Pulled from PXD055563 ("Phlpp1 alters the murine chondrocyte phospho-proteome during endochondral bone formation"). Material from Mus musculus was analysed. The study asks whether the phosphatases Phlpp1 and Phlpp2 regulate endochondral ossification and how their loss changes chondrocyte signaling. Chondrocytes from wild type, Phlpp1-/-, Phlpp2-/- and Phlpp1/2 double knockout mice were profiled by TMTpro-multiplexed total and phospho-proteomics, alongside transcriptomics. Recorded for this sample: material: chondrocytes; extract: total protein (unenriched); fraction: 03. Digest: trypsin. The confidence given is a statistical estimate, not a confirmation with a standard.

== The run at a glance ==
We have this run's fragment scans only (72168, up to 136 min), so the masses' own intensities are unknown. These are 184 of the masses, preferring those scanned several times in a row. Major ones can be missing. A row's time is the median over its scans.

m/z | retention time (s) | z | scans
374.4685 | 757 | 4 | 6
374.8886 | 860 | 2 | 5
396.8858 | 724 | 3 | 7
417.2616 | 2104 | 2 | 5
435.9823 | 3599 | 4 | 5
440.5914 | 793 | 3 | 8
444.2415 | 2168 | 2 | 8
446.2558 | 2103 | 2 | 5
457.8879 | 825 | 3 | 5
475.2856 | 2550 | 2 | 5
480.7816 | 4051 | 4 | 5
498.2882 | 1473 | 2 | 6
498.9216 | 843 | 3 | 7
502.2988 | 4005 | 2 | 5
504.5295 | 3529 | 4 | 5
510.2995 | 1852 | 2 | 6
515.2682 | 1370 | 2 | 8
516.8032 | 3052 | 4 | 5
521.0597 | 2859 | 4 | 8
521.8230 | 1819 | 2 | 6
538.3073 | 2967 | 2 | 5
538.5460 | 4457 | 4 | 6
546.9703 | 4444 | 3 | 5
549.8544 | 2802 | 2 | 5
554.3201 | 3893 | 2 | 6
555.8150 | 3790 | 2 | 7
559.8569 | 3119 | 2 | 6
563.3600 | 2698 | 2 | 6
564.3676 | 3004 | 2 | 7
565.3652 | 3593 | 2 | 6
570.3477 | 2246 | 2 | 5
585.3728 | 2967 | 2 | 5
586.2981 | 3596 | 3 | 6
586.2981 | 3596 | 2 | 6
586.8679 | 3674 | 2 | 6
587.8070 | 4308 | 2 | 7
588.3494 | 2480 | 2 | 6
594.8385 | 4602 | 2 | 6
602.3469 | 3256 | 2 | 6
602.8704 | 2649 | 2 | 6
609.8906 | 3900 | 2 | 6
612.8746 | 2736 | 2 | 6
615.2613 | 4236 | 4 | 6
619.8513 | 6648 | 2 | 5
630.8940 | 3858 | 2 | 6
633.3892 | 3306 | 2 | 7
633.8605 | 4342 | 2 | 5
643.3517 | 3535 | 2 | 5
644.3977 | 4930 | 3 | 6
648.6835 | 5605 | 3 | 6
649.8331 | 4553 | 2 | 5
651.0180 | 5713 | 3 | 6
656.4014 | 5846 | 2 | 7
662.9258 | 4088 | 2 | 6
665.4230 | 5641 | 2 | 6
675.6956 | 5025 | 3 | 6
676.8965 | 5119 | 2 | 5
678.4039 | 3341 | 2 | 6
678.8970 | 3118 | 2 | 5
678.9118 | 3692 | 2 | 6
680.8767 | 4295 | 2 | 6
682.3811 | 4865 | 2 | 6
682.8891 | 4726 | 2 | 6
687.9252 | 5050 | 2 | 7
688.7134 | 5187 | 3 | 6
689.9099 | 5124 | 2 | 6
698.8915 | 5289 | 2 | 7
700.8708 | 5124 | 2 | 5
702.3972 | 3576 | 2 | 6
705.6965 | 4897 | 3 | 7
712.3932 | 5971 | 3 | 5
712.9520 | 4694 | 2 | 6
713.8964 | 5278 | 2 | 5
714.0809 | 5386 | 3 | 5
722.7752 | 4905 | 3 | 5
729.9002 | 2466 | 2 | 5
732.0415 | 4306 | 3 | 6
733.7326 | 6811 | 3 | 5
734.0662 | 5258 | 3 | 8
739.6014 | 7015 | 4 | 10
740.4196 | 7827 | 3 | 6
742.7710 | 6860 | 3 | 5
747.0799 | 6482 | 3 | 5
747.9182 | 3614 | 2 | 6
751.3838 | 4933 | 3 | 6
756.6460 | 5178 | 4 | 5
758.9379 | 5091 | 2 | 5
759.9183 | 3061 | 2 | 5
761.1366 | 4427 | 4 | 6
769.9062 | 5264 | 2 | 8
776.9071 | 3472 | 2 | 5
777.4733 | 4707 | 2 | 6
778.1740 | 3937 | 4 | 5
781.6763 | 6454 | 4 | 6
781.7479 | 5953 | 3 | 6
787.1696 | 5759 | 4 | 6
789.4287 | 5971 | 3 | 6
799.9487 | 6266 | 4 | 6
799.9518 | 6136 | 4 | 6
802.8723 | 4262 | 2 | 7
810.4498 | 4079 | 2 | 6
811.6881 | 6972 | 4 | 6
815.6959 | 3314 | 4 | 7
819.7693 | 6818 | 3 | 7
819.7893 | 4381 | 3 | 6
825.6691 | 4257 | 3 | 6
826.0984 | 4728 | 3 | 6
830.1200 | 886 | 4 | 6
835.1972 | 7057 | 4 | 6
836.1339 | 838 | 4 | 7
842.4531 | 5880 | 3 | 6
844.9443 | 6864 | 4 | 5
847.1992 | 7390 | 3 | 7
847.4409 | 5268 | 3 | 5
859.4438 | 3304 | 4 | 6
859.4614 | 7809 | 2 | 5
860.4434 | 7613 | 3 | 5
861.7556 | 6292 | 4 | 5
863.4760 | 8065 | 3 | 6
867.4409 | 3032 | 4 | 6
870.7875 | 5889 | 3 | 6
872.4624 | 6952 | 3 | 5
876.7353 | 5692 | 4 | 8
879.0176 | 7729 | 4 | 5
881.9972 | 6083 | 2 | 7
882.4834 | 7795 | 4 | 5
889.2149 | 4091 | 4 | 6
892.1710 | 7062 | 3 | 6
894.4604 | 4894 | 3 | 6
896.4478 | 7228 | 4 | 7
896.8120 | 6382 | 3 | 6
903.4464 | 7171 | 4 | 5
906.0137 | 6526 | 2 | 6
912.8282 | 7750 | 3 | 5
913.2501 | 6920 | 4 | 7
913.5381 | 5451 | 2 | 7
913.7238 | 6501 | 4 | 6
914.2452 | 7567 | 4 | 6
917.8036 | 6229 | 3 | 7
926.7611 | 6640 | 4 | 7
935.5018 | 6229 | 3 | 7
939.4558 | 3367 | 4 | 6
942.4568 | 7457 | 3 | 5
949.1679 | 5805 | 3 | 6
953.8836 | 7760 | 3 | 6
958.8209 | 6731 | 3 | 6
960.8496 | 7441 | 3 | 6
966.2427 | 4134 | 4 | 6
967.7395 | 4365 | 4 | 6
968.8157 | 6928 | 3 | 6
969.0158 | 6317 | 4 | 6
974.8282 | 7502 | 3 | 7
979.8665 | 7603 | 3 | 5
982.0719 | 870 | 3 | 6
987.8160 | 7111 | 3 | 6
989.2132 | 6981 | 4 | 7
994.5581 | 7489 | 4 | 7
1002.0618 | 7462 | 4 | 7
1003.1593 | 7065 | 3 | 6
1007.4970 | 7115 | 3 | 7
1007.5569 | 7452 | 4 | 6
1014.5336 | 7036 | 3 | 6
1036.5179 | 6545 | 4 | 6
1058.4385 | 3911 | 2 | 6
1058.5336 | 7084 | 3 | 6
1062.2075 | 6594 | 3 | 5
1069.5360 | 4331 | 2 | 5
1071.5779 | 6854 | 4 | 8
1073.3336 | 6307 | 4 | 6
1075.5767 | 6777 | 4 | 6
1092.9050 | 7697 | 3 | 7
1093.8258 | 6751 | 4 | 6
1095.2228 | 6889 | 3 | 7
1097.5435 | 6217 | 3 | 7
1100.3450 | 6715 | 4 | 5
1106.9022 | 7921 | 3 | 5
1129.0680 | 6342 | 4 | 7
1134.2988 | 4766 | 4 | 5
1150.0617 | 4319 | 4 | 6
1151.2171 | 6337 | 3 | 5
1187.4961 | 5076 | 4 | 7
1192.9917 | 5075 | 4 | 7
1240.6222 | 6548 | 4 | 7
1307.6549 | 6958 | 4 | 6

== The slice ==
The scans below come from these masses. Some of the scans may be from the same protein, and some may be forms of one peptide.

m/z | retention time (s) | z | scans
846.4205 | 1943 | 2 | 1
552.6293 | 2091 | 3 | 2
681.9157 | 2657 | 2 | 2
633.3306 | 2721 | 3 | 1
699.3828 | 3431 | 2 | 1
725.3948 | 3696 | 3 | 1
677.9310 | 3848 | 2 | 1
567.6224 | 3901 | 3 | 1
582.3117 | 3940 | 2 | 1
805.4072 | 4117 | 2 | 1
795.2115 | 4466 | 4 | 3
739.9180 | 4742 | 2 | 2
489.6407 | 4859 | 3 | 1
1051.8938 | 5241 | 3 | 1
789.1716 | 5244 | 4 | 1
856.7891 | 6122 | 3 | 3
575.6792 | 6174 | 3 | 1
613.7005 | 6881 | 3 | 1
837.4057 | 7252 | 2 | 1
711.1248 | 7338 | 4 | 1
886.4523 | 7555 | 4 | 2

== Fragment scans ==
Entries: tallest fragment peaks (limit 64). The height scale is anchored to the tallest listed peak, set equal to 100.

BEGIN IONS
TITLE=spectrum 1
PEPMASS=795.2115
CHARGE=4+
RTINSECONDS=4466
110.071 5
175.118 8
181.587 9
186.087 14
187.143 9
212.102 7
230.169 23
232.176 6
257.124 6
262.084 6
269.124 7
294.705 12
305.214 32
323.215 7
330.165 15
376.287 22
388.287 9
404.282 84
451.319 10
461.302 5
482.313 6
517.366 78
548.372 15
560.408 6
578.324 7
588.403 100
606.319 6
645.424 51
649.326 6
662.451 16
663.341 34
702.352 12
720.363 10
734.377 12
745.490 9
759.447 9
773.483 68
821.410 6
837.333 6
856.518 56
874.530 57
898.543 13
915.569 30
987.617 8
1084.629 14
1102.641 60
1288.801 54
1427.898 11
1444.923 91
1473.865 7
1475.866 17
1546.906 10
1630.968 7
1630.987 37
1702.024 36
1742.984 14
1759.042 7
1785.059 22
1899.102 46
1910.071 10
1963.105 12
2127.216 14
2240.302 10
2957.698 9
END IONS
Candidate peptides:
#1 (tmtpro)-VLAGQTLDINM(ox)AGEPK(tmtpro)PNRPK(tmtpro) (almost certain, 99%)
Peak labels:
- 451.319: y1
- 548.372: y2
- 915.569: y5
- 1444.923: y7
- 482.313: y7^3
- 1630.987: y9
- 1702.024: y10
- 1963.105: y12
- 404.282: b1
- 517.366: b2
- 588.403: b3
- 645.424: b4
- 773.483: b5
- 874.530: b6
- 987.617: b7
- 1102.641: b8
- 898.543: y5-NH3
- 1427.898: y7-NH3
- 1785.059: y11-CH4SO
- 1899.102: y12-CH4SO
- 2127.216: y14-CH4SO
- 2240.302: y15-CH4SO
- 856.518: b6-H2O
- 1084.629: b8-H2O
- 376.287: a1
- 560.408: a3
- 745.490: a5
- 186.087: int. GQ
- 212.102: int. PN
- 257.124: int. AGQ
- 262.084: int. NM(ox)
- 330.165: int. TLD
- 305.214: whole tag

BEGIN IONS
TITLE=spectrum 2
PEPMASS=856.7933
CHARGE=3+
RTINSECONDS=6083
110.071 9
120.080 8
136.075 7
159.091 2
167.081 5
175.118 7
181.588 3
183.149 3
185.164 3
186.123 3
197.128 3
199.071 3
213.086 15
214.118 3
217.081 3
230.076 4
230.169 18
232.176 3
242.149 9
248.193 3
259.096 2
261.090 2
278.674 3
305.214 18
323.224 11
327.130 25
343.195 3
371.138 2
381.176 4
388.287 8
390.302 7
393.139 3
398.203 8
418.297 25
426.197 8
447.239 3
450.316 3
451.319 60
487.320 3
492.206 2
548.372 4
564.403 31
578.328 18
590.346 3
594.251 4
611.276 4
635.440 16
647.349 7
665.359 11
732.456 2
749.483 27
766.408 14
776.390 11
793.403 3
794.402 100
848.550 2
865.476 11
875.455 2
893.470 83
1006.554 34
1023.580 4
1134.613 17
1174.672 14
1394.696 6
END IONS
Candidate peptides:
#1 (tmtpro)-IC(cam)SEVLQMEPDNVNALK(tmtpro) (almost certain, 99%)
Peak labels:
- 451.319: y1
- 564.403: y2
- 635.440: y3
- 749.483: y4
- 848.550: y5
- 1174.672: y8
- 418.297: b1
- 578.328: b2
- 665.359: b3
- 794.402: b4
- 893.470: b5
- 1006.554: b6
- 1134.613: b7
- 1394.696: b9
- 732.456: y4-NH3
- 647.349: b3-H2O
- 776.390: b4-H2O
- 875.455: b5-H2O
- 390.302: a1
- 766.408: a4
- 865.476: a5
- 186.123: int. NV-CO
- 199.071: int. SE-H2O
- 213.086: int. PD
- 214.118: int. NV
- 217.081: int. SE
- 230.076: int. DN
- 242.149: int. LQ
- 261.090: int. ME
- 327.130: int. PDN
- 426.197: int. PDNV
- 611.276: int. PDNVNA
- 305.214: whole tag

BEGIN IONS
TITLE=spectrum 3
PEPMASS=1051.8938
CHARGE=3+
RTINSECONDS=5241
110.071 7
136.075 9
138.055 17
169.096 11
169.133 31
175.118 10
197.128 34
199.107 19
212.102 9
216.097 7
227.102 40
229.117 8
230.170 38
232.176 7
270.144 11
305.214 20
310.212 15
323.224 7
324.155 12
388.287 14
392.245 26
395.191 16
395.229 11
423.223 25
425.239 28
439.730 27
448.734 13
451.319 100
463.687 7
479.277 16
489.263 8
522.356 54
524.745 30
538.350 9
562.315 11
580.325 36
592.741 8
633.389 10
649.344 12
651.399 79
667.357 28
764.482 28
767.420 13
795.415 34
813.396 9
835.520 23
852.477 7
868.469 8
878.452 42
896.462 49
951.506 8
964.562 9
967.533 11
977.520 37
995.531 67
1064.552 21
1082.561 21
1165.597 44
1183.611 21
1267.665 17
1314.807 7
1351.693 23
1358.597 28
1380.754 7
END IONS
Candidate peptides:
#1 (tmtpro)-SSTSQTVSTPAPEPVIDSTEAIEAK(tmtpro) (almost certain, 99%)
Peak labels:
- 451.319: y1
- 522.356: y2
- 651.399: y3
- 764.482: y4
- 835.520: y5
- 964.562: y6
- 1267.665: y9
- 1380.754: y10
- 392.245: b1
- 479.277: b2
- 580.325: b3
- 667.357: b4
- 795.415: b5
- 896.462: b6
- 995.531: b7
- 1082.561: b8
- 1183.611: b9
- 1351.693: b11
- 633.389: y3-H2O
- 562.315: b3-H2O
- 649.344: b4-H2O
- 878.452: b6-H2O
- 977.520: b7-H2O
- 1064.552: b8-H2O
- 1165.597: b9-H2O
- 767.420: a5
- 868.469: a6
- 967.533: a7
- 169.096: int. PA
- 169.133: int. PV-CO
- 197.128: int. PV
- 199.107: int. TP
- 216.097: int. SQ
- 227.102: int. PE
- 229.117: int. ID
- 270.144: int. TPA
- 310.212: int. PVI
- 324.155: int. PEP
- 395.191: int. PAPE
- 423.223: int. PEPV
- 425.239: int. PVID
- 305.214: whole tag

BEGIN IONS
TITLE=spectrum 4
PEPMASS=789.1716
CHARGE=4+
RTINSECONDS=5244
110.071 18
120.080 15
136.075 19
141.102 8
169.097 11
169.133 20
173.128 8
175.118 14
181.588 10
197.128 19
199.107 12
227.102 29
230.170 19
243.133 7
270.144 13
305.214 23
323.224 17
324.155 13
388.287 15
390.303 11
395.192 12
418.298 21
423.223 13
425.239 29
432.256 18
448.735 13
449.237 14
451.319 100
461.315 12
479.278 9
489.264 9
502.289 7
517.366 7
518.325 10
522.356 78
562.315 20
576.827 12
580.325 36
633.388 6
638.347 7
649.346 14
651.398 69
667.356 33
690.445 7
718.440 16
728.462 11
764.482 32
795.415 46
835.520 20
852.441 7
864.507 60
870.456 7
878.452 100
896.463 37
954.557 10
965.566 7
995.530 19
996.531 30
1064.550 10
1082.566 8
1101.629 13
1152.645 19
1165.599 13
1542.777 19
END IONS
The same neutral mass as scan 3, at another charge and at about the same time. The peaks in common include that scan's b6, b7, b8, y1, y2, y3, y4 and y5.
Candidate peptides:
#1 (tmtpro)-SSTSQTVSTPAPEPVIDSTEAIEAK(tmtpro) (almost certain, 99%)
Peak labels:
- 451.319: y1
- 522.356: y2
- 651.398: y3
- 764.482: y4
- 835.520: y5
- 1152.645: y8
- 576.827: y8^2
- 479.278: b2
- 580.325: b3
- 667.356: b4
- 795.415: b5
- 896.463: b6
- 995.530: b7
- 1082.566: b8
- 633.388: y3-H2O
- 562.315: b3-H2O
- 649.346: b4-H2O
- 878.452: b6-H2O
- 1064.550: b8-H2O
- 1165.599: b9-H2O
- 141.102: int. PA-CO
- 169.097: int. PA
- 169.133: int. PV-CO
- 197.128: int. PV
- 199.107: int. TP
- 227.102: int. PE
- 243.133: int. IE
- 270.144: int. TPA
- 324.155: int. PEP
- 395.192: int. PAPE
- 423.223: int. PEPV
- 425.239: int. PVID
- 305.214: whole tag

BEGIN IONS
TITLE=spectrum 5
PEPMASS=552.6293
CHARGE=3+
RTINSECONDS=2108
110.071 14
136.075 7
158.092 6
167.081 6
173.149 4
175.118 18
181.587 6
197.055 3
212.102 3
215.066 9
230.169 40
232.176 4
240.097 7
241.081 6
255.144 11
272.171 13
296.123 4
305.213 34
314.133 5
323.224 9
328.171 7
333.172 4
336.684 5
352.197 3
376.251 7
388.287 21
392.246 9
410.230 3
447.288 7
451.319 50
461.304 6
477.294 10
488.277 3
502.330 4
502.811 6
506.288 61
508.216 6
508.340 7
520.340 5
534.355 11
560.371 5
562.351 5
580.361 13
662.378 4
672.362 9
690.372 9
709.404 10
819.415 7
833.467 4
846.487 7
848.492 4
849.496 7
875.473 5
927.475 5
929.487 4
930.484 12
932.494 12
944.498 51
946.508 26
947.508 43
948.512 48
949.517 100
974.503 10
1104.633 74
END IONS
Candidate peptides:
#1 (tmtpro)-SNPSEQEEK(tmtpro) (almost certain, 99%)
Peak labels:
- 451.319: y1
- 580.361: y2
- 709.404: y3
- 392.246: b1
- 506.288: b2
- 690.372: b4
- 819.415: b5
- 562.351: y2-H2O
- 410.230: y4-H2O^2
- 488.277: b2-H2O
- 672.362: b4-H2O
- 662.378: a4
- 296.123: int. PSE-H2O
- 314.133: int. PSE
- 305.213: whole tag

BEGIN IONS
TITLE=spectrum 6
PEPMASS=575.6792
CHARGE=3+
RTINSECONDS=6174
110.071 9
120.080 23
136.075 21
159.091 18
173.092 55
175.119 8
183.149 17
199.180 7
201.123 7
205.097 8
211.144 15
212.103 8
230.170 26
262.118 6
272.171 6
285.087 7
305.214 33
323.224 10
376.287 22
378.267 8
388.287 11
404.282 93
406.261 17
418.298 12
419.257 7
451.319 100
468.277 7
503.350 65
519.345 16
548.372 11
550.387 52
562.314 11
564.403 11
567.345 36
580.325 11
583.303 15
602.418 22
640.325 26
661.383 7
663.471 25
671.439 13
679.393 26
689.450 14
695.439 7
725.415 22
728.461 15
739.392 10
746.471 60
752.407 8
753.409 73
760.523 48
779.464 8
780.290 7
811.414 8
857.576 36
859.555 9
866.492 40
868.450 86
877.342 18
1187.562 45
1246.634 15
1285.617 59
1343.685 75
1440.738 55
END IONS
Candidate peptides:
#1 (tmtpro)-VYWDPPLVK(tmtpro) (almost certain, 99%)
Peak labels:
- 451.319: y1
- 550.387: y2
- 663.471: y3
- 760.523: y4
- 857.576: y5
- 404.282: b1
- 567.345: b2
- 868.450: b4
- 376.287: a1
- 136.075: Y immonium
- 159.091: W immonium
- 305.214: whole tag

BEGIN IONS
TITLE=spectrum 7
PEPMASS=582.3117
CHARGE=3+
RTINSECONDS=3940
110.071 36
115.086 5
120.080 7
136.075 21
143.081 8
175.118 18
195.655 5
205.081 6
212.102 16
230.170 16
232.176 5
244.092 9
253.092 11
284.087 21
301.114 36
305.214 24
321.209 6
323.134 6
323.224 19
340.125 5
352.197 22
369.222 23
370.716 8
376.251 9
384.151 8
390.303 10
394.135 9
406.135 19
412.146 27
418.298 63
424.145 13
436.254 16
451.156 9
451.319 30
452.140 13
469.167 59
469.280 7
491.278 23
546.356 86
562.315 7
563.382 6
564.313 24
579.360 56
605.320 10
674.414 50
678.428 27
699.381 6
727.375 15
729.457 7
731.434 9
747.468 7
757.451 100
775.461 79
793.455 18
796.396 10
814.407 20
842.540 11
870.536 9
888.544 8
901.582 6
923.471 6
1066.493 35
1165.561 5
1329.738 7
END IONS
Candidate peptides:
#1 (tmtpro)-MQYSHDVPLPPR isolated at M+1 (almost certain, 99%)
Peak labels:
- 175.118: y1
- 369.222: y3
- 579.360: y5
- 678.428: y6
- 793.455: y7
- 436.254: b1
- 564.313: b2
- 727.375: b3
- 814.407: b4
- 1066.493: b6
- 1165.561: b7
- 352.197: y3-NH3
- 796.396: b4-H2O
- 699.381: a3
- 340.125: int. SHD
- 110.071: H immonium
- 136.075: Y immonium
- 305.214: whole tag

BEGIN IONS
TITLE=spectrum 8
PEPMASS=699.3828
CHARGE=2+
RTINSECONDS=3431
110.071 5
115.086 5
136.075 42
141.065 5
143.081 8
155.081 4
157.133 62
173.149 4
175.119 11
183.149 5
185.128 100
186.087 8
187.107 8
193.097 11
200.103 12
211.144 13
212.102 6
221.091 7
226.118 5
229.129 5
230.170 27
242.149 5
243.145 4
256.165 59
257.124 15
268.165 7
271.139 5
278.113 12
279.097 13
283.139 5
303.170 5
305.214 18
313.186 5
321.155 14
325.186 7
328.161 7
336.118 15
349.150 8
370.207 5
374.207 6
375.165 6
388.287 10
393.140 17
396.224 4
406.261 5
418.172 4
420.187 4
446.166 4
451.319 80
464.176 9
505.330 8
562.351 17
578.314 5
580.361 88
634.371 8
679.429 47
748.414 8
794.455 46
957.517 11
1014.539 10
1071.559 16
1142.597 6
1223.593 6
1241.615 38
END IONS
Candidate peptides:
#1 ALAAGGYDVEK(tmtpro) (almost certain, 99%)
Peak labels:
- 451.319: y1
- 580.361: y2
- 679.429: y3
- 794.455: y4
- 957.517: y5
- 1014.539: y6
- 1071.559: y7
- 1142.597: y8
- 185.128: b2
- 256.165: b3
- 562.351: y2-H2O
- 157.133: a2
- 115.086: int. AA-CO
- 143.081: int. AA
- 186.087: int. AGG
- 193.097: int. GY-CO
- 200.103: int. AAG
- 221.091: int. GY
- 257.124: int. AAGG
- 278.113: int. GGY
- 279.097: int. YD
- 313.186: int. LAAG
- 336.118: int. GYD
- 349.150: int. AGGY
- 393.140: int. GGYD
- 136.075: Y immonium
- 305.214: whole tag

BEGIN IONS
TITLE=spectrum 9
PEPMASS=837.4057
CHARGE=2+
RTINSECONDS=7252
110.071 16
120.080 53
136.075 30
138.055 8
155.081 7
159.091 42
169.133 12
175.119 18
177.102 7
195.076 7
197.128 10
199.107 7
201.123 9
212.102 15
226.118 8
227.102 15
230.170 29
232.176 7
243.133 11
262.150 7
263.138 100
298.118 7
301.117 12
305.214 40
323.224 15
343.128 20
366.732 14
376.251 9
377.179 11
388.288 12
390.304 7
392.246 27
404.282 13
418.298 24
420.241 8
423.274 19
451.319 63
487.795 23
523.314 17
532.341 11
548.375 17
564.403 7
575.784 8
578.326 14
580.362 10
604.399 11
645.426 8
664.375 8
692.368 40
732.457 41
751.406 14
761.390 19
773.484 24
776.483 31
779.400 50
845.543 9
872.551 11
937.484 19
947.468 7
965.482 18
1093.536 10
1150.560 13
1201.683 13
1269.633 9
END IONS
Candidate peptides:
#1 (tmtpro)-SWNSWQGFNPF (almost certain, 99%)
Peak labels:
- 263.138: y2
- 377.179: y3
- 392.246: b1
- 578.326: b2
- 692.368: b3
- 779.400: b4
- 965.482: b5
- 1093.536: b6
- 1150.560: b7
- 761.390: b4-H2O
- 947.468: b5-H2O
- 664.375: a3
- 751.406: a4
- 937.484: a5
- 120.080: F immonium
- 159.091: W immonium
- 305.214: whole tag

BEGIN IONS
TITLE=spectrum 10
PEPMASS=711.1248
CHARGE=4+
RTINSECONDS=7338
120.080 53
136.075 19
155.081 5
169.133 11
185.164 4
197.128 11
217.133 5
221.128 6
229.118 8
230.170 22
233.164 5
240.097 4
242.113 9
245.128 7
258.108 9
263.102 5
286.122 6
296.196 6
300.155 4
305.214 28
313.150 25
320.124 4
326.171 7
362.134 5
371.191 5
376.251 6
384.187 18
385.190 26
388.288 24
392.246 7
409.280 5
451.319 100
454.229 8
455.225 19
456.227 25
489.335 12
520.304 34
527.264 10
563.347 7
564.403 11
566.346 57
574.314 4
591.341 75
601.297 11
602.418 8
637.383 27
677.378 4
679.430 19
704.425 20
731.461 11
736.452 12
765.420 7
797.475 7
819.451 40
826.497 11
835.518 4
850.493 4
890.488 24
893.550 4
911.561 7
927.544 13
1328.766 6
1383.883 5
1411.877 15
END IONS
Candidate peptides:
#1 (tmtpro)-SQALDAFDGADYTAAITFLDK(tmtpro) (almost certain, 99%)
Peak labels:
- 451.319: y1
- 566.346: y2
- 679.430: y3
- 826.497: y4
- 927.544: y5
- 392.246: b1
- 520.304: b2
- 591.341: b3
- 704.425: b4
- 819.451: b5
- 890.488: b6
- 574.314: b3-NH3
- 563.347: a3
- 229.118: int. LD
- 263.102: int. FD
- 300.155: int. ALD
- 320.124: int. FDG
- 371.191: int. ALDA
- 120.080: F immonium
- 136.075: Y immonium
- 305.214: whole tag

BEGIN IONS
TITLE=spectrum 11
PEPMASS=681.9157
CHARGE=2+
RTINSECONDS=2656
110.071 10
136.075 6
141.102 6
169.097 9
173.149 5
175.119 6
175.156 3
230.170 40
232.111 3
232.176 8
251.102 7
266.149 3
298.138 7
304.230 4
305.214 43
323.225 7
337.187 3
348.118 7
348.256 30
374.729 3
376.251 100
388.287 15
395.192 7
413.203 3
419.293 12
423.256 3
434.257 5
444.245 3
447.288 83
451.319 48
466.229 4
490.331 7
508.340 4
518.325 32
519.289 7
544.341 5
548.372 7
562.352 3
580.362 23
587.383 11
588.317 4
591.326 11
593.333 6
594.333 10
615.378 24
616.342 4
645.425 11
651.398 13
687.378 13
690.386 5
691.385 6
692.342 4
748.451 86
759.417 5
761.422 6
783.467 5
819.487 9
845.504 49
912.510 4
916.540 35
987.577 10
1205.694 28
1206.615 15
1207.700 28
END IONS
Candidate peptides:
#1 (tmtpro)-AAAPQ(deam)APK(tmtpro) (highly likely, 95%)
Peak labels:
- 451.319: y1
- 548.372: y2
- 748.451: y4
- 374.729: y4^2
- 845.504: y5
- 423.256: y5^2
- 916.540: y6
- 987.577: y7
- 376.251: b1
- 447.288: b2
- 518.325: b3
- 615.378: b4
- 912.510: b7
- 348.256: a1
- 419.293: a2
- 490.331: a3
- 587.383: a4
- 141.102: int. AP-CO
- 169.097: int. AP
- 298.138: int. APQ(deam)
- 395.192: int. PQ(deam)AP
- 305.214: whole tag

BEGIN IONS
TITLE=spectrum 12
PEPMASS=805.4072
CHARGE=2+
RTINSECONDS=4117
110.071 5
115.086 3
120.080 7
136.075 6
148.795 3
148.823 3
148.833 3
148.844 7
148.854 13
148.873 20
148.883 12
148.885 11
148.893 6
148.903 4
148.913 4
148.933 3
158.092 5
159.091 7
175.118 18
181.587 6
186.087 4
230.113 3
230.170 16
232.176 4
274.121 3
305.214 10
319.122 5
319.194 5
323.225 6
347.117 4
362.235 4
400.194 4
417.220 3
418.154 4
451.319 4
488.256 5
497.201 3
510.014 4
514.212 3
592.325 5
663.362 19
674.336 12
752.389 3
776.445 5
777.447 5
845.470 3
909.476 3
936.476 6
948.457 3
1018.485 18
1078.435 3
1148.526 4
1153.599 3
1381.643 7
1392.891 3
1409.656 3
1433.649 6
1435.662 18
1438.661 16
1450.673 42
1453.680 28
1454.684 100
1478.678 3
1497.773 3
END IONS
Candidate peptides:
#1 (tmtpro)-GTEALC(cam)WAGGQR (almost certain, 99%)
Peak labels:
- 175.118: y1
- 417.220: y4
- 488.256: y5
- 674.336: y6
- 1018.485: y9
- 362.235: b1
- 592.325: b3
- 663.362: b4
- 776.445: b5
- 936.476: b6
- 158.092: y1-NH3
- 400.194: y4-NH3
- 159.091: W immonium
- 305.214: whole tag

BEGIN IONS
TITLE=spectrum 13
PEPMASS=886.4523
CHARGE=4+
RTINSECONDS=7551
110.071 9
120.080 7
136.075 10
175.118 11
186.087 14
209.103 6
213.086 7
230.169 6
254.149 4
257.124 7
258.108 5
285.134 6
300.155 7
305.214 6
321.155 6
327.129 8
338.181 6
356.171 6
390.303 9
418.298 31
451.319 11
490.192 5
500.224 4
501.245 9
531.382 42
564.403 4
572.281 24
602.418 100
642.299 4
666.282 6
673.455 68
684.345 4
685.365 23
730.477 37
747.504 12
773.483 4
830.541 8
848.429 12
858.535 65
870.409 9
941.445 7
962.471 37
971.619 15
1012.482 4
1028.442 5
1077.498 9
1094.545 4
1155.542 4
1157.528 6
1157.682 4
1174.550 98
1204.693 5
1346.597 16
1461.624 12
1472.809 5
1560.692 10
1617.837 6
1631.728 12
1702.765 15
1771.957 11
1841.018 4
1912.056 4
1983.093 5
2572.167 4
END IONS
Candidate peptides:
#1 (tmtpro)-LLAAGQLADALSQFHAAVDGDPDNYIAYYR (almost certain, 99%)
Peak labels:
- 175.118: y1
- 338.181: y2
- 501.245: y3
- 572.281: y4
- 685.365: y5
- 848.429: y6
- 962.471: y7
- 1077.498: y8
- 1174.550: y9
- 1346.597: y11
- 1461.624: y12
- 1560.692: y13
- 1631.728: y14
- 1702.765: y15
- 2572.167: y23
- 418.298: b1
- 531.382: b2
- 602.418: b3
- 673.455: b4
- 730.477: b5
- 858.535: b6
- 971.619: b7
- 1157.682: b9
- 1841.018: b15
- 1912.056: b16
- 1983.093: b17
- 321.155: y2-NH3
- 1157.528: y9-NH3
- 390.303: a1
- 830.541: a6
- 186.087: int. GQ
- 209.103: int. HA
- 213.086: int. DP
- 257.124: int. AGQ
- 258.108: int. ADA
- 285.134: int. FH
- 300.155: int. LAD
- 327.129: int. PDN
- 356.171: int. FHA
- 490.192: int. PDNY
- 500.224: int. SQFH
- 110.071: H immonium
- 120.080: F immonium
- 136.075: Y immonium
- 305.214: whole tag

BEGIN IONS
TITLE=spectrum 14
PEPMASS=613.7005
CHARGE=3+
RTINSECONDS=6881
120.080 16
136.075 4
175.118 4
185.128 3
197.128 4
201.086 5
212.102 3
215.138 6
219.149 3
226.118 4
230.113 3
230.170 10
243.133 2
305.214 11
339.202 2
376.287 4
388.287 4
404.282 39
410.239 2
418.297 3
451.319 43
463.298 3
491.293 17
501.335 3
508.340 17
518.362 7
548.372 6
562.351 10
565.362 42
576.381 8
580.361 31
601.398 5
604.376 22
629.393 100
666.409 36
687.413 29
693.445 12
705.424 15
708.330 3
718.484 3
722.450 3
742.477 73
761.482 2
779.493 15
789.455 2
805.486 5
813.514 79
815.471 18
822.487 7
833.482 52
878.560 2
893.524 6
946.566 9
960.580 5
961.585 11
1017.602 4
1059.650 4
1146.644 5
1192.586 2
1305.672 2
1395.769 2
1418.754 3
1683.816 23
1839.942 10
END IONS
Candidate peptides:
#1 (tmtpro)-WLTQIAELEK(tmtpro) (almost certain, 99%)
Peak labels:
- 451.319: y1
- 580.361: y2
- 693.445: y3
- 822.487: y4
- 893.524: y5
- 491.293: b1
- 604.376: b2
- 705.424: b3
- 833.482: b4
- 946.566: b5
- 1017.602: b6
- 1146.644: b7
- 562.351: y2-H2O
- 687.413: b3-H2O
- 815.471: b4-H2O
- 463.298: a1
- 576.381: a2
- 805.486: a4
- 305.214: whole tag

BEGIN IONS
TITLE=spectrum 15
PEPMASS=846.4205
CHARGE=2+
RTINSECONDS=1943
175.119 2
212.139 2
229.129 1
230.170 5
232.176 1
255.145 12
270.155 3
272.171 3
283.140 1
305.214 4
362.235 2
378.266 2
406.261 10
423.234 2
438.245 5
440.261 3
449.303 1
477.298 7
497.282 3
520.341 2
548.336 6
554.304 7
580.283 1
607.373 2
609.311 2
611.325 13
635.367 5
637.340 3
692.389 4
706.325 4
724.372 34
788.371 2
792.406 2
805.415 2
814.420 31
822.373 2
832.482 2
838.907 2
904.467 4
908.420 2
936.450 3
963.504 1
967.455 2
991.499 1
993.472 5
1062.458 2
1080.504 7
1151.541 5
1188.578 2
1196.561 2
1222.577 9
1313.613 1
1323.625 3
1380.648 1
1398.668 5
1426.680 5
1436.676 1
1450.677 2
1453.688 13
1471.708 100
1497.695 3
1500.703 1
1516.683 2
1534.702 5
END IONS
Candidate peptides:
#1 (tmtpro)-TAASGPDSM(ox)GGPAPR (almost certain, 99%)
Peak labels:
- 175.119: y1
- 272.171: y2
- 440.261: y4
- 497.282: y5
- 554.304: y6
- 788.371: y8
- 406.261: b1
- 477.298: b2
- 548.336: b3
- 635.367: b4
- 692.389: b5
- 904.467: b7
- 991.499: b8
- 255.145: y2-NH3
- 423.234: y4-NH3
- 637.340: y7-CH4SO
- 724.372: y8-CH4SO
- 936.450: y10-CH4SO
- 993.472: y11-CH4SO
- 1080.504: y12-CH4SO
- 1151.541: y13-CH4SO
- 1222.577: y14-CH4SO
- 1188.578: b11-CH4SO
- 378.266: a1
- 449.303: a2
- 520.341: a3
- 607.373: a4
- 963.504: a8
- 814.420: precursor-CH4SO^2
- 283.140: int. GGPA
- 305.214: whole tag

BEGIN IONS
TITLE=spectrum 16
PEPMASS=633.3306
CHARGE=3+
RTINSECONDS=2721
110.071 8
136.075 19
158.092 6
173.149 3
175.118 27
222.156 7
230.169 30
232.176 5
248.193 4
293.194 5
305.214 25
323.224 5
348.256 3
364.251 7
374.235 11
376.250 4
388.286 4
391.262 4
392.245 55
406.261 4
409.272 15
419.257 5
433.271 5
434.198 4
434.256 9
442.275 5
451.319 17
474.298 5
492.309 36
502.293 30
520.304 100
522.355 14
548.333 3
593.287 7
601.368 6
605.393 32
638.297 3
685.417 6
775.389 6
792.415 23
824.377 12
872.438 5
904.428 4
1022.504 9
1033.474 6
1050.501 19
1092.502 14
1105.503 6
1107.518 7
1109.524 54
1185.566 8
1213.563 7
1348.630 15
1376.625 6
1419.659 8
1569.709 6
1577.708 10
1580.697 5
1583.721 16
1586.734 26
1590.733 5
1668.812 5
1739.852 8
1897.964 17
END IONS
Candidate peptides:
#1 (tmtpro)-ERSDEEYYAK(tmtpro) (almost certain, 99%)
Peak labels:
- 451.319: y1
- 522.355: y2
- 685.417: y3
- 434.256: b1
- 792.415: b4
- 1050.501: b6
- 1213.563: b7
- 1376.625: b8
- 775.389: b4-NH3
- 904.428: b5-NH3
- 1033.474: b6-NH3
- 406.261: a1
- 1022.504: a6
- 1185.566: a7
- 1348.630: a8
- 1897.964: precursor
- 136.075: Y immonium
- 305.214: whole tag

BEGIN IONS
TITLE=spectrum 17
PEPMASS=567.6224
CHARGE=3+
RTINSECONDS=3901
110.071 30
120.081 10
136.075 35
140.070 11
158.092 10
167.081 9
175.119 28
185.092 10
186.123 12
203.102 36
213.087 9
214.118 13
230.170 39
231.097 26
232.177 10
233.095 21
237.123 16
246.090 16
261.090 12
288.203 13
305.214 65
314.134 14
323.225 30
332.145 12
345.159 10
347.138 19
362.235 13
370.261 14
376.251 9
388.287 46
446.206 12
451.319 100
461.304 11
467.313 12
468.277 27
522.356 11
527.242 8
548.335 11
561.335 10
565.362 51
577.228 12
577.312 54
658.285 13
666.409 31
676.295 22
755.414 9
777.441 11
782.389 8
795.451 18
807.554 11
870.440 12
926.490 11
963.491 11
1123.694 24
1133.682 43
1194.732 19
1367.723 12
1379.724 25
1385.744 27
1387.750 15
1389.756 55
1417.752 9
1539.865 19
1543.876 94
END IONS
Candidate peptides:
#1 TETMNVVMETNK(tmtpro) (almost certain, 99%)
Peak labels:
- 451.319: y1
- 565.362: y2
- 666.409: y3
- 795.451: y4
- 926.490: y5
- 231.097: b2
- 332.145: b3
- 577.228: b5
- 676.295: b6
- 548.335: y2-NH3
- 777.441: y4-H2O
- 213.087: b2-H2O
- 314.134: b3-H2O
- 658.285: b6-H2O
- 203.102: a2
- 345.159: int. MNV
- 347.138: int. TMN
- 446.206: int. TMNV
- 305.214: whole tag

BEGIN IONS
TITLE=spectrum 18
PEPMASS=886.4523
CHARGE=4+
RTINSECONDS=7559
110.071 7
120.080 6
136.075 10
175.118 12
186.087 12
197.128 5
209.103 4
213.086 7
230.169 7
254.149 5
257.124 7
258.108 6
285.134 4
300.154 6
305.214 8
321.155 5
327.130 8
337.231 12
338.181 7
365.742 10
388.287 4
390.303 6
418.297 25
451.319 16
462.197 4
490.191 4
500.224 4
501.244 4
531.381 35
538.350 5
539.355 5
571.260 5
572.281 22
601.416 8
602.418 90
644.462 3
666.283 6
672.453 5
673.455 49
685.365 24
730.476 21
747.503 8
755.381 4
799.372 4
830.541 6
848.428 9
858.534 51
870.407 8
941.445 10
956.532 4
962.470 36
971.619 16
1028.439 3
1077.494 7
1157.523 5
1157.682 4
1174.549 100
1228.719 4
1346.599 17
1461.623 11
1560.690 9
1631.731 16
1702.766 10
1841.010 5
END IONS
The same precursor as scan 13 and at about the same time. Recurring here: scan 13's y7, y8, y9, y11, y12, y13, y14 and y15.
Candidate peptides:
#1 (tmtpro)-LLAAGQLADALSQFHAAVDGDPDNYIAYYR (almost certain, 99%)
Peak labels:
- 175.118: y1
- 338.181: y2
- 501.244: y3
- 572.281: y4
- 685.365: y5
- 848.428: y6
- 962.470: y7
- 1077.494: y8
- 1174.549: y9
- 1346.599: y11
- 1461.623: y12
- 1560.690: y13
- 1631.731: y14
- 1702.766: y15
- 418.297: b1
- 531.381: b2
- 602.418: b3
- 673.455: b4
- 730.476: b5
- 858.534: b6
- 971.619: b7
- 1157.682: b9
- 1228.719: b10
- 1841.010: b15
- 956.532: b16^2
- 321.155: y2-NH3
- 1157.523: y9-NH3
- 390.303: a1
- 830.541: a6
- 186.087: int. GQ
- 209.103: int. HA
- 213.086: int. DP
- 257.124: int. AGQ
- 258.108: int. ADA
- 285.134: int. FH
- 300.154: int. LAD
- 327.130: int. PDN
- 490.191: int. PDNY
- 500.224: int. SQFH
- 110.071: H immonium
- 120.080: F immonium
- 136.075: Y immonium
- 305.214: whole tag

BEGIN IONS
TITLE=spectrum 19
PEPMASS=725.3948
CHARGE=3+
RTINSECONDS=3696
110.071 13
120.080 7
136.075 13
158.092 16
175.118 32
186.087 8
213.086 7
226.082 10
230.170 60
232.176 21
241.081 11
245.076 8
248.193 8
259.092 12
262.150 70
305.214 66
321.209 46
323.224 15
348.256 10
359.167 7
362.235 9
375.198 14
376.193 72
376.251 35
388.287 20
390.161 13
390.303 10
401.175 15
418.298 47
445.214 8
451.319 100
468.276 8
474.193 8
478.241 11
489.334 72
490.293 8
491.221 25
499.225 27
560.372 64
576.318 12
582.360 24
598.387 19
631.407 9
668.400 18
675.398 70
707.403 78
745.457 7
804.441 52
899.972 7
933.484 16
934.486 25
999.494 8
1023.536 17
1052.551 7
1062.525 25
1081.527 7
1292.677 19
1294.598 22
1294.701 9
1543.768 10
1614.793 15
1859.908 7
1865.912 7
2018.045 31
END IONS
Candidate peptides:
#1 (tmtpro)-ALAAGGYDVEK(tmtpro)N(deam)NSR (highly likely, 95%)
Peak labels:
- 175.118: y1
- 262.150: y2
- 376.193: y3
- 491.221: y4
- 1052.551: y6
- 576.318: y7^2
- 1543.768: y11
- 1614.793: y12
- 899.972: y14^2
- 376.251: b1
- 489.334: b2
- 560.372: b3
- 631.407: b4
- 745.457: b6
- 1023.536: b8
- 158.092: y1-NH3
- 359.167: y3-NH3
- 474.193: y4-NH3
- 348.256: a1
- 186.087: int. AGG
- 136.075: Y immonium
- 305.214: whole tag

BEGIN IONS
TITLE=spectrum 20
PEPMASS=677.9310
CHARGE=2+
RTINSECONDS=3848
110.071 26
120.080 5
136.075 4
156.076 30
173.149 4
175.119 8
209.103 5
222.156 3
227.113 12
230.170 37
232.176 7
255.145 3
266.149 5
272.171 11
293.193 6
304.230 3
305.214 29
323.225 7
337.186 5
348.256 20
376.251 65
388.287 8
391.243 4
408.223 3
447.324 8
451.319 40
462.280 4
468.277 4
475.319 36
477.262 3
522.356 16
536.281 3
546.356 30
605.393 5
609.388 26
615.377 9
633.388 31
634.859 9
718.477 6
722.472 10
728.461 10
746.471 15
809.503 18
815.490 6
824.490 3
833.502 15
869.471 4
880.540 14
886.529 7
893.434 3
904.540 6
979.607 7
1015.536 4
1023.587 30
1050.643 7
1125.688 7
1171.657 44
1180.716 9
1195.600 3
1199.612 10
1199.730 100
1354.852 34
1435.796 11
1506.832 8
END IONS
Candidate peptides:
#1 (tmtpro)-AVASLSAK(tmtpro) (almost certain, 99%)
Peak labels:
- 451.319: y1
- 522.356: y2
- 609.388: y3
- 722.472: y4
- 809.503: y5
- 880.540: y6
- 979.607: y7
- 376.251: b1
- 475.319: b2
- 546.356: b3
- 633.388: b4
- 746.471: b5
- 833.502: b6
- 904.540: b7
- 615.377: b4-H2O
- 728.461: b5-H2O
- 815.490: b6-H2O
- 886.529: b7-H2O
- 348.256: a1
- 447.324: a2
- 605.393: a4
- 718.477: a5
- 1354.852: precursor
- 305.214: whole tag

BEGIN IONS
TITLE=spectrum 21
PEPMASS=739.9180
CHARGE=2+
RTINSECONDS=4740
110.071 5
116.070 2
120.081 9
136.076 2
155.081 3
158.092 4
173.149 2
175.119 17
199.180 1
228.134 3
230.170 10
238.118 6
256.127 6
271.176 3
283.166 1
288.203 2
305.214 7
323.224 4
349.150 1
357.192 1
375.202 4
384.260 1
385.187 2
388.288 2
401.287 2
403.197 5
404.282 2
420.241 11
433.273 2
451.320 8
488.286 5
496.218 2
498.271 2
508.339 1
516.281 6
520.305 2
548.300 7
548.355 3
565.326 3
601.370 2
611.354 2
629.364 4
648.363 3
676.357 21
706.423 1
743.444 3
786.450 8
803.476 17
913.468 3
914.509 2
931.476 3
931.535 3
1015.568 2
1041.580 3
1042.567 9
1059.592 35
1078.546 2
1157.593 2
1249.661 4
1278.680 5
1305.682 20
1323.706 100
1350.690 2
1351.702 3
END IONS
Candidate peptides:
#1 (tmtpro)-DQQPGTFLLR (almost certain, 99%)
Peak labels:
- 175.119: y1
- 288.203: y2
- 401.287: y3
- 548.355: y4
- 706.423: y6
- 803.476: y7
- 931.535: y8
- 1059.592: y9
- 420.241: b1
- 548.300: b2
- 676.357: b3
- 931.476: b6
- 1078.546: b7
- 158.092: y1-NH3
- 271.176: y2-NH3
- 384.260: y3-NH3
- 786.450: y7-NH3
- 914.509: y8-NH3
- 1041.580: y9-H2O
- 1042.567: y9-NH3
- 913.468: b6-H2O
- 520.305: a2
- 648.363: a3
- 155.081: int. PG
- 238.118: int. PGT-H2O
- 256.127: int. PGT
- 403.197: int. PGTF
- 516.281: int. PGTFL
- 629.364: int. PGTFLL
- 120.081: F immonium
- 305.214: whole tag

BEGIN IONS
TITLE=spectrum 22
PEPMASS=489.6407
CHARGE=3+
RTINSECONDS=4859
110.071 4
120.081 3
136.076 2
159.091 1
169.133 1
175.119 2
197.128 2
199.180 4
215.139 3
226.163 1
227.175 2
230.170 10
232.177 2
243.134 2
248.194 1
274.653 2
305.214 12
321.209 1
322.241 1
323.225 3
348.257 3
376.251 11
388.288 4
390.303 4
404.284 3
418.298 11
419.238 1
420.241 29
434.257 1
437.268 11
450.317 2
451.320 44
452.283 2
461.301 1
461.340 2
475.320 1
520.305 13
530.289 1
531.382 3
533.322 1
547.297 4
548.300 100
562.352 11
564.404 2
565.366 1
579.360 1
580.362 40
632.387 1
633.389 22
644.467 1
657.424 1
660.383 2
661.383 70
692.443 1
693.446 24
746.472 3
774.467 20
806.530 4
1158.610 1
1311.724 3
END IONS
Candidate peptides:
#1 (tmtpro)-DQLLLEK(tmtpro) (about even, 60%)
#2 (tmtpro)-DQILLEK(tmtpro) (about even, 40%)
I/L variants: identical fragment masses.
Peak labels under the best match:
- 451.320: y1
- 226.163: y1^2
- 580.362: y2
- 693.446: y3
- 806.530: y4
- 420.241: b1
- 548.300: b2
- 661.383: b3
- 774.467: b4
- 562.352: y2-H2O
- 530.289: b2-H2O
- 520.305: a2
- 633.389: a3
- 746.472: a4
- 199.180: int. LL-CO
- 215.139: int. LE-CO
- 227.175: int. LL
- 243.134: int. LE
- 305.214: whole tag

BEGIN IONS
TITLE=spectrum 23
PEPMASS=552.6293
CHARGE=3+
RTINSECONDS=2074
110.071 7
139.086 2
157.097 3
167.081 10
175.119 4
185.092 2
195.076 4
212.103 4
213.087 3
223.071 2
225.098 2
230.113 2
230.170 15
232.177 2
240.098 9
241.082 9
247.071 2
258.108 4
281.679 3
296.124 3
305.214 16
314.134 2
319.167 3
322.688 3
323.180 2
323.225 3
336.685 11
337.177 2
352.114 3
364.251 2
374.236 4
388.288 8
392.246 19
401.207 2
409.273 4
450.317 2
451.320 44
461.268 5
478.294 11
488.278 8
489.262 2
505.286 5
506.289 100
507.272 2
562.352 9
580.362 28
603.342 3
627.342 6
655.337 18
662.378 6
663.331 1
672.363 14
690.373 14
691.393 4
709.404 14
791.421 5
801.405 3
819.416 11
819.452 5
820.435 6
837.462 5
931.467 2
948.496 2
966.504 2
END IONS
Same precursor as scan 5. The peaks in common include that scan's b1, b2, b4, b5, y1, y2 and y3.
Candidate peptides:
#1 (tmtpro)-SNPSEQEEK(tmtpro) (almost certain, 99%)
Peak labels:
- 451.320: y1
- 580.362: y2
- 709.404: y3
- 837.462: y4
- 966.504: y5
- 392.246: b1
- 506.289: b2
- 603.342: b3
- 690.373: b4
- 819.416: b5
- 562.352: y2-H2O
- 281.679: y2-H2O^2
- 691.393: y3-H2O
- 819.452: y4-H2O
- 820.435: y4-NH3
- 948.496: y5-H2O
- 488.278: b2-H2O
- 489.262: b2-NH3
- 672.363: b4-H2O
- 801.405: b5-H2O
- 364.251: a1
- 478.294: a2
- 662.378: a4
- 791.421: a5
- 157.097: int. PS-CO
- 167.081: int. PS-H2O
- 185.092: int. PS
- 212.103: int. NP
- 230.113: int. EQ-CO
- 240.098: int. EQ-H2O
- 258.108: int. EQ
- 296.124: int. PSE-H2O
- 314.134: int. PSE
- 305.214: whole tag

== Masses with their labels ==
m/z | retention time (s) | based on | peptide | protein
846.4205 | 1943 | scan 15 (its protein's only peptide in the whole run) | (tmtpro)-TAASGPDSM(ox)GGPAPR | Yif1a (rests on one peptide)
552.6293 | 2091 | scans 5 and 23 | (tmtpro)-SNPSEQEEK(tmtpro) | Dnajc3
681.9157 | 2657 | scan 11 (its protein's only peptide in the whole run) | (tmtpro)-AAAPQ(deam)APK(tmtpro) | Rpp38 (rests on one peptide)
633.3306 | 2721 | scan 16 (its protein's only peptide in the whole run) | (tmtpro)-ERSDEEYYAK(tmtpro) | Tgfb2 (rests on one peptide)
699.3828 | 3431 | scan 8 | ALAAGGYDVEK(tmtpro) | H1-5
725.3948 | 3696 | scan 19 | (tmtpro)-ALAAGGYDVEK(tmtpro)N(deam)NSR | H1-5
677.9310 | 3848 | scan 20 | (tmtpro)-AVASLSAK(tmtpro) | Tpr
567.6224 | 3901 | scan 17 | TETMNVVMETNK(tmtpro) | Tpr
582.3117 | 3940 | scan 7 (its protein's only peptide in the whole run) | (tmtpro)-MQYSHDVPLPPR isolated at M+1 | Yif1a (rests on one peptide)
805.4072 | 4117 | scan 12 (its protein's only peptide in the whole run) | (tmtpro)-GTEALC(cam)WAGGQR | Utp4 (rests on one peptide)
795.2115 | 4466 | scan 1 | (tmtpro)-VLAGQTLDINM(ox)AGEPK(tmtpro)PNRPK(tmtpro) | Raly (or a close relative)
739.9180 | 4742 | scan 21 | (tmtpro)-DQQPGTFLLR | Stat1
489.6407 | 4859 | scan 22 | (tmtpro)-DQLLLEK(tmtpro) (I or L uncertain) | Tpr (or a close relative)
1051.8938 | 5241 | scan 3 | (tmtpro)-SSTSQTVSTPAPEPVIDSTEAIEAK(tmtpro) | Tpr
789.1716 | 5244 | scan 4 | (tmtpro)-SSTSQTVSTPAPEPVIDSTEAIEAK(tmtpro) | Tpr
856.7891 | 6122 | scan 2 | (tmtpro)-IC(cam)SEVLQMEPDNVNALK(tmtpro) | Dnajc3
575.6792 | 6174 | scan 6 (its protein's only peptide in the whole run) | (tmtpro)-VYWDPPLVK(tmtpro) | Srpx2 (rests on one peptide)
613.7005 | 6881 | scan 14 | (tmtpro)-WLTQIAELEK(tmtpro) | Hip1
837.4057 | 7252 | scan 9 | (tmtpro)-SWNSWQGFNPF | Dnajc3
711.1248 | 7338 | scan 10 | (tmtpro)-SQALDAFDGADYTAAITFLDK(tmtpro) | Dnajc3
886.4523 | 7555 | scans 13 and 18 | (tmtpro)-LLAAGQLADALSQFHAAVDGDPDNYIAYYR | Dnajc3

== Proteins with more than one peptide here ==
- Scans 2, 5, 9, 10, 13, 18 and 23: 5 peptides of DnaJ homolog subfamily C member 3 (Dnajc3, Q91YW3). These scans cover residues 47-76, 134-142, 159-179, 328-344 and 481-491 of its 504 residues.
- Scans 3, 4, 17, 20 and 22: 4 peptides of Nucleoprotein TPR (Tpr, F6ZDS4). These scans cover residues 481-487, 524-531, 719-743 and 1340-1351 of its 2431 residues. 1 of the peptides could also come from a close relative.
- Scans 7 and 15: 2 peptides of Protein YIF1A (Yif1a, Q91XB7). These scans cover residues 120-131 and 251-265 of its 293 residues.
- Scans 8 and 19: 2 peptides of Histone H1.5 (H1-5, P43276). These scans cover residues 65-79 of its 223 residues.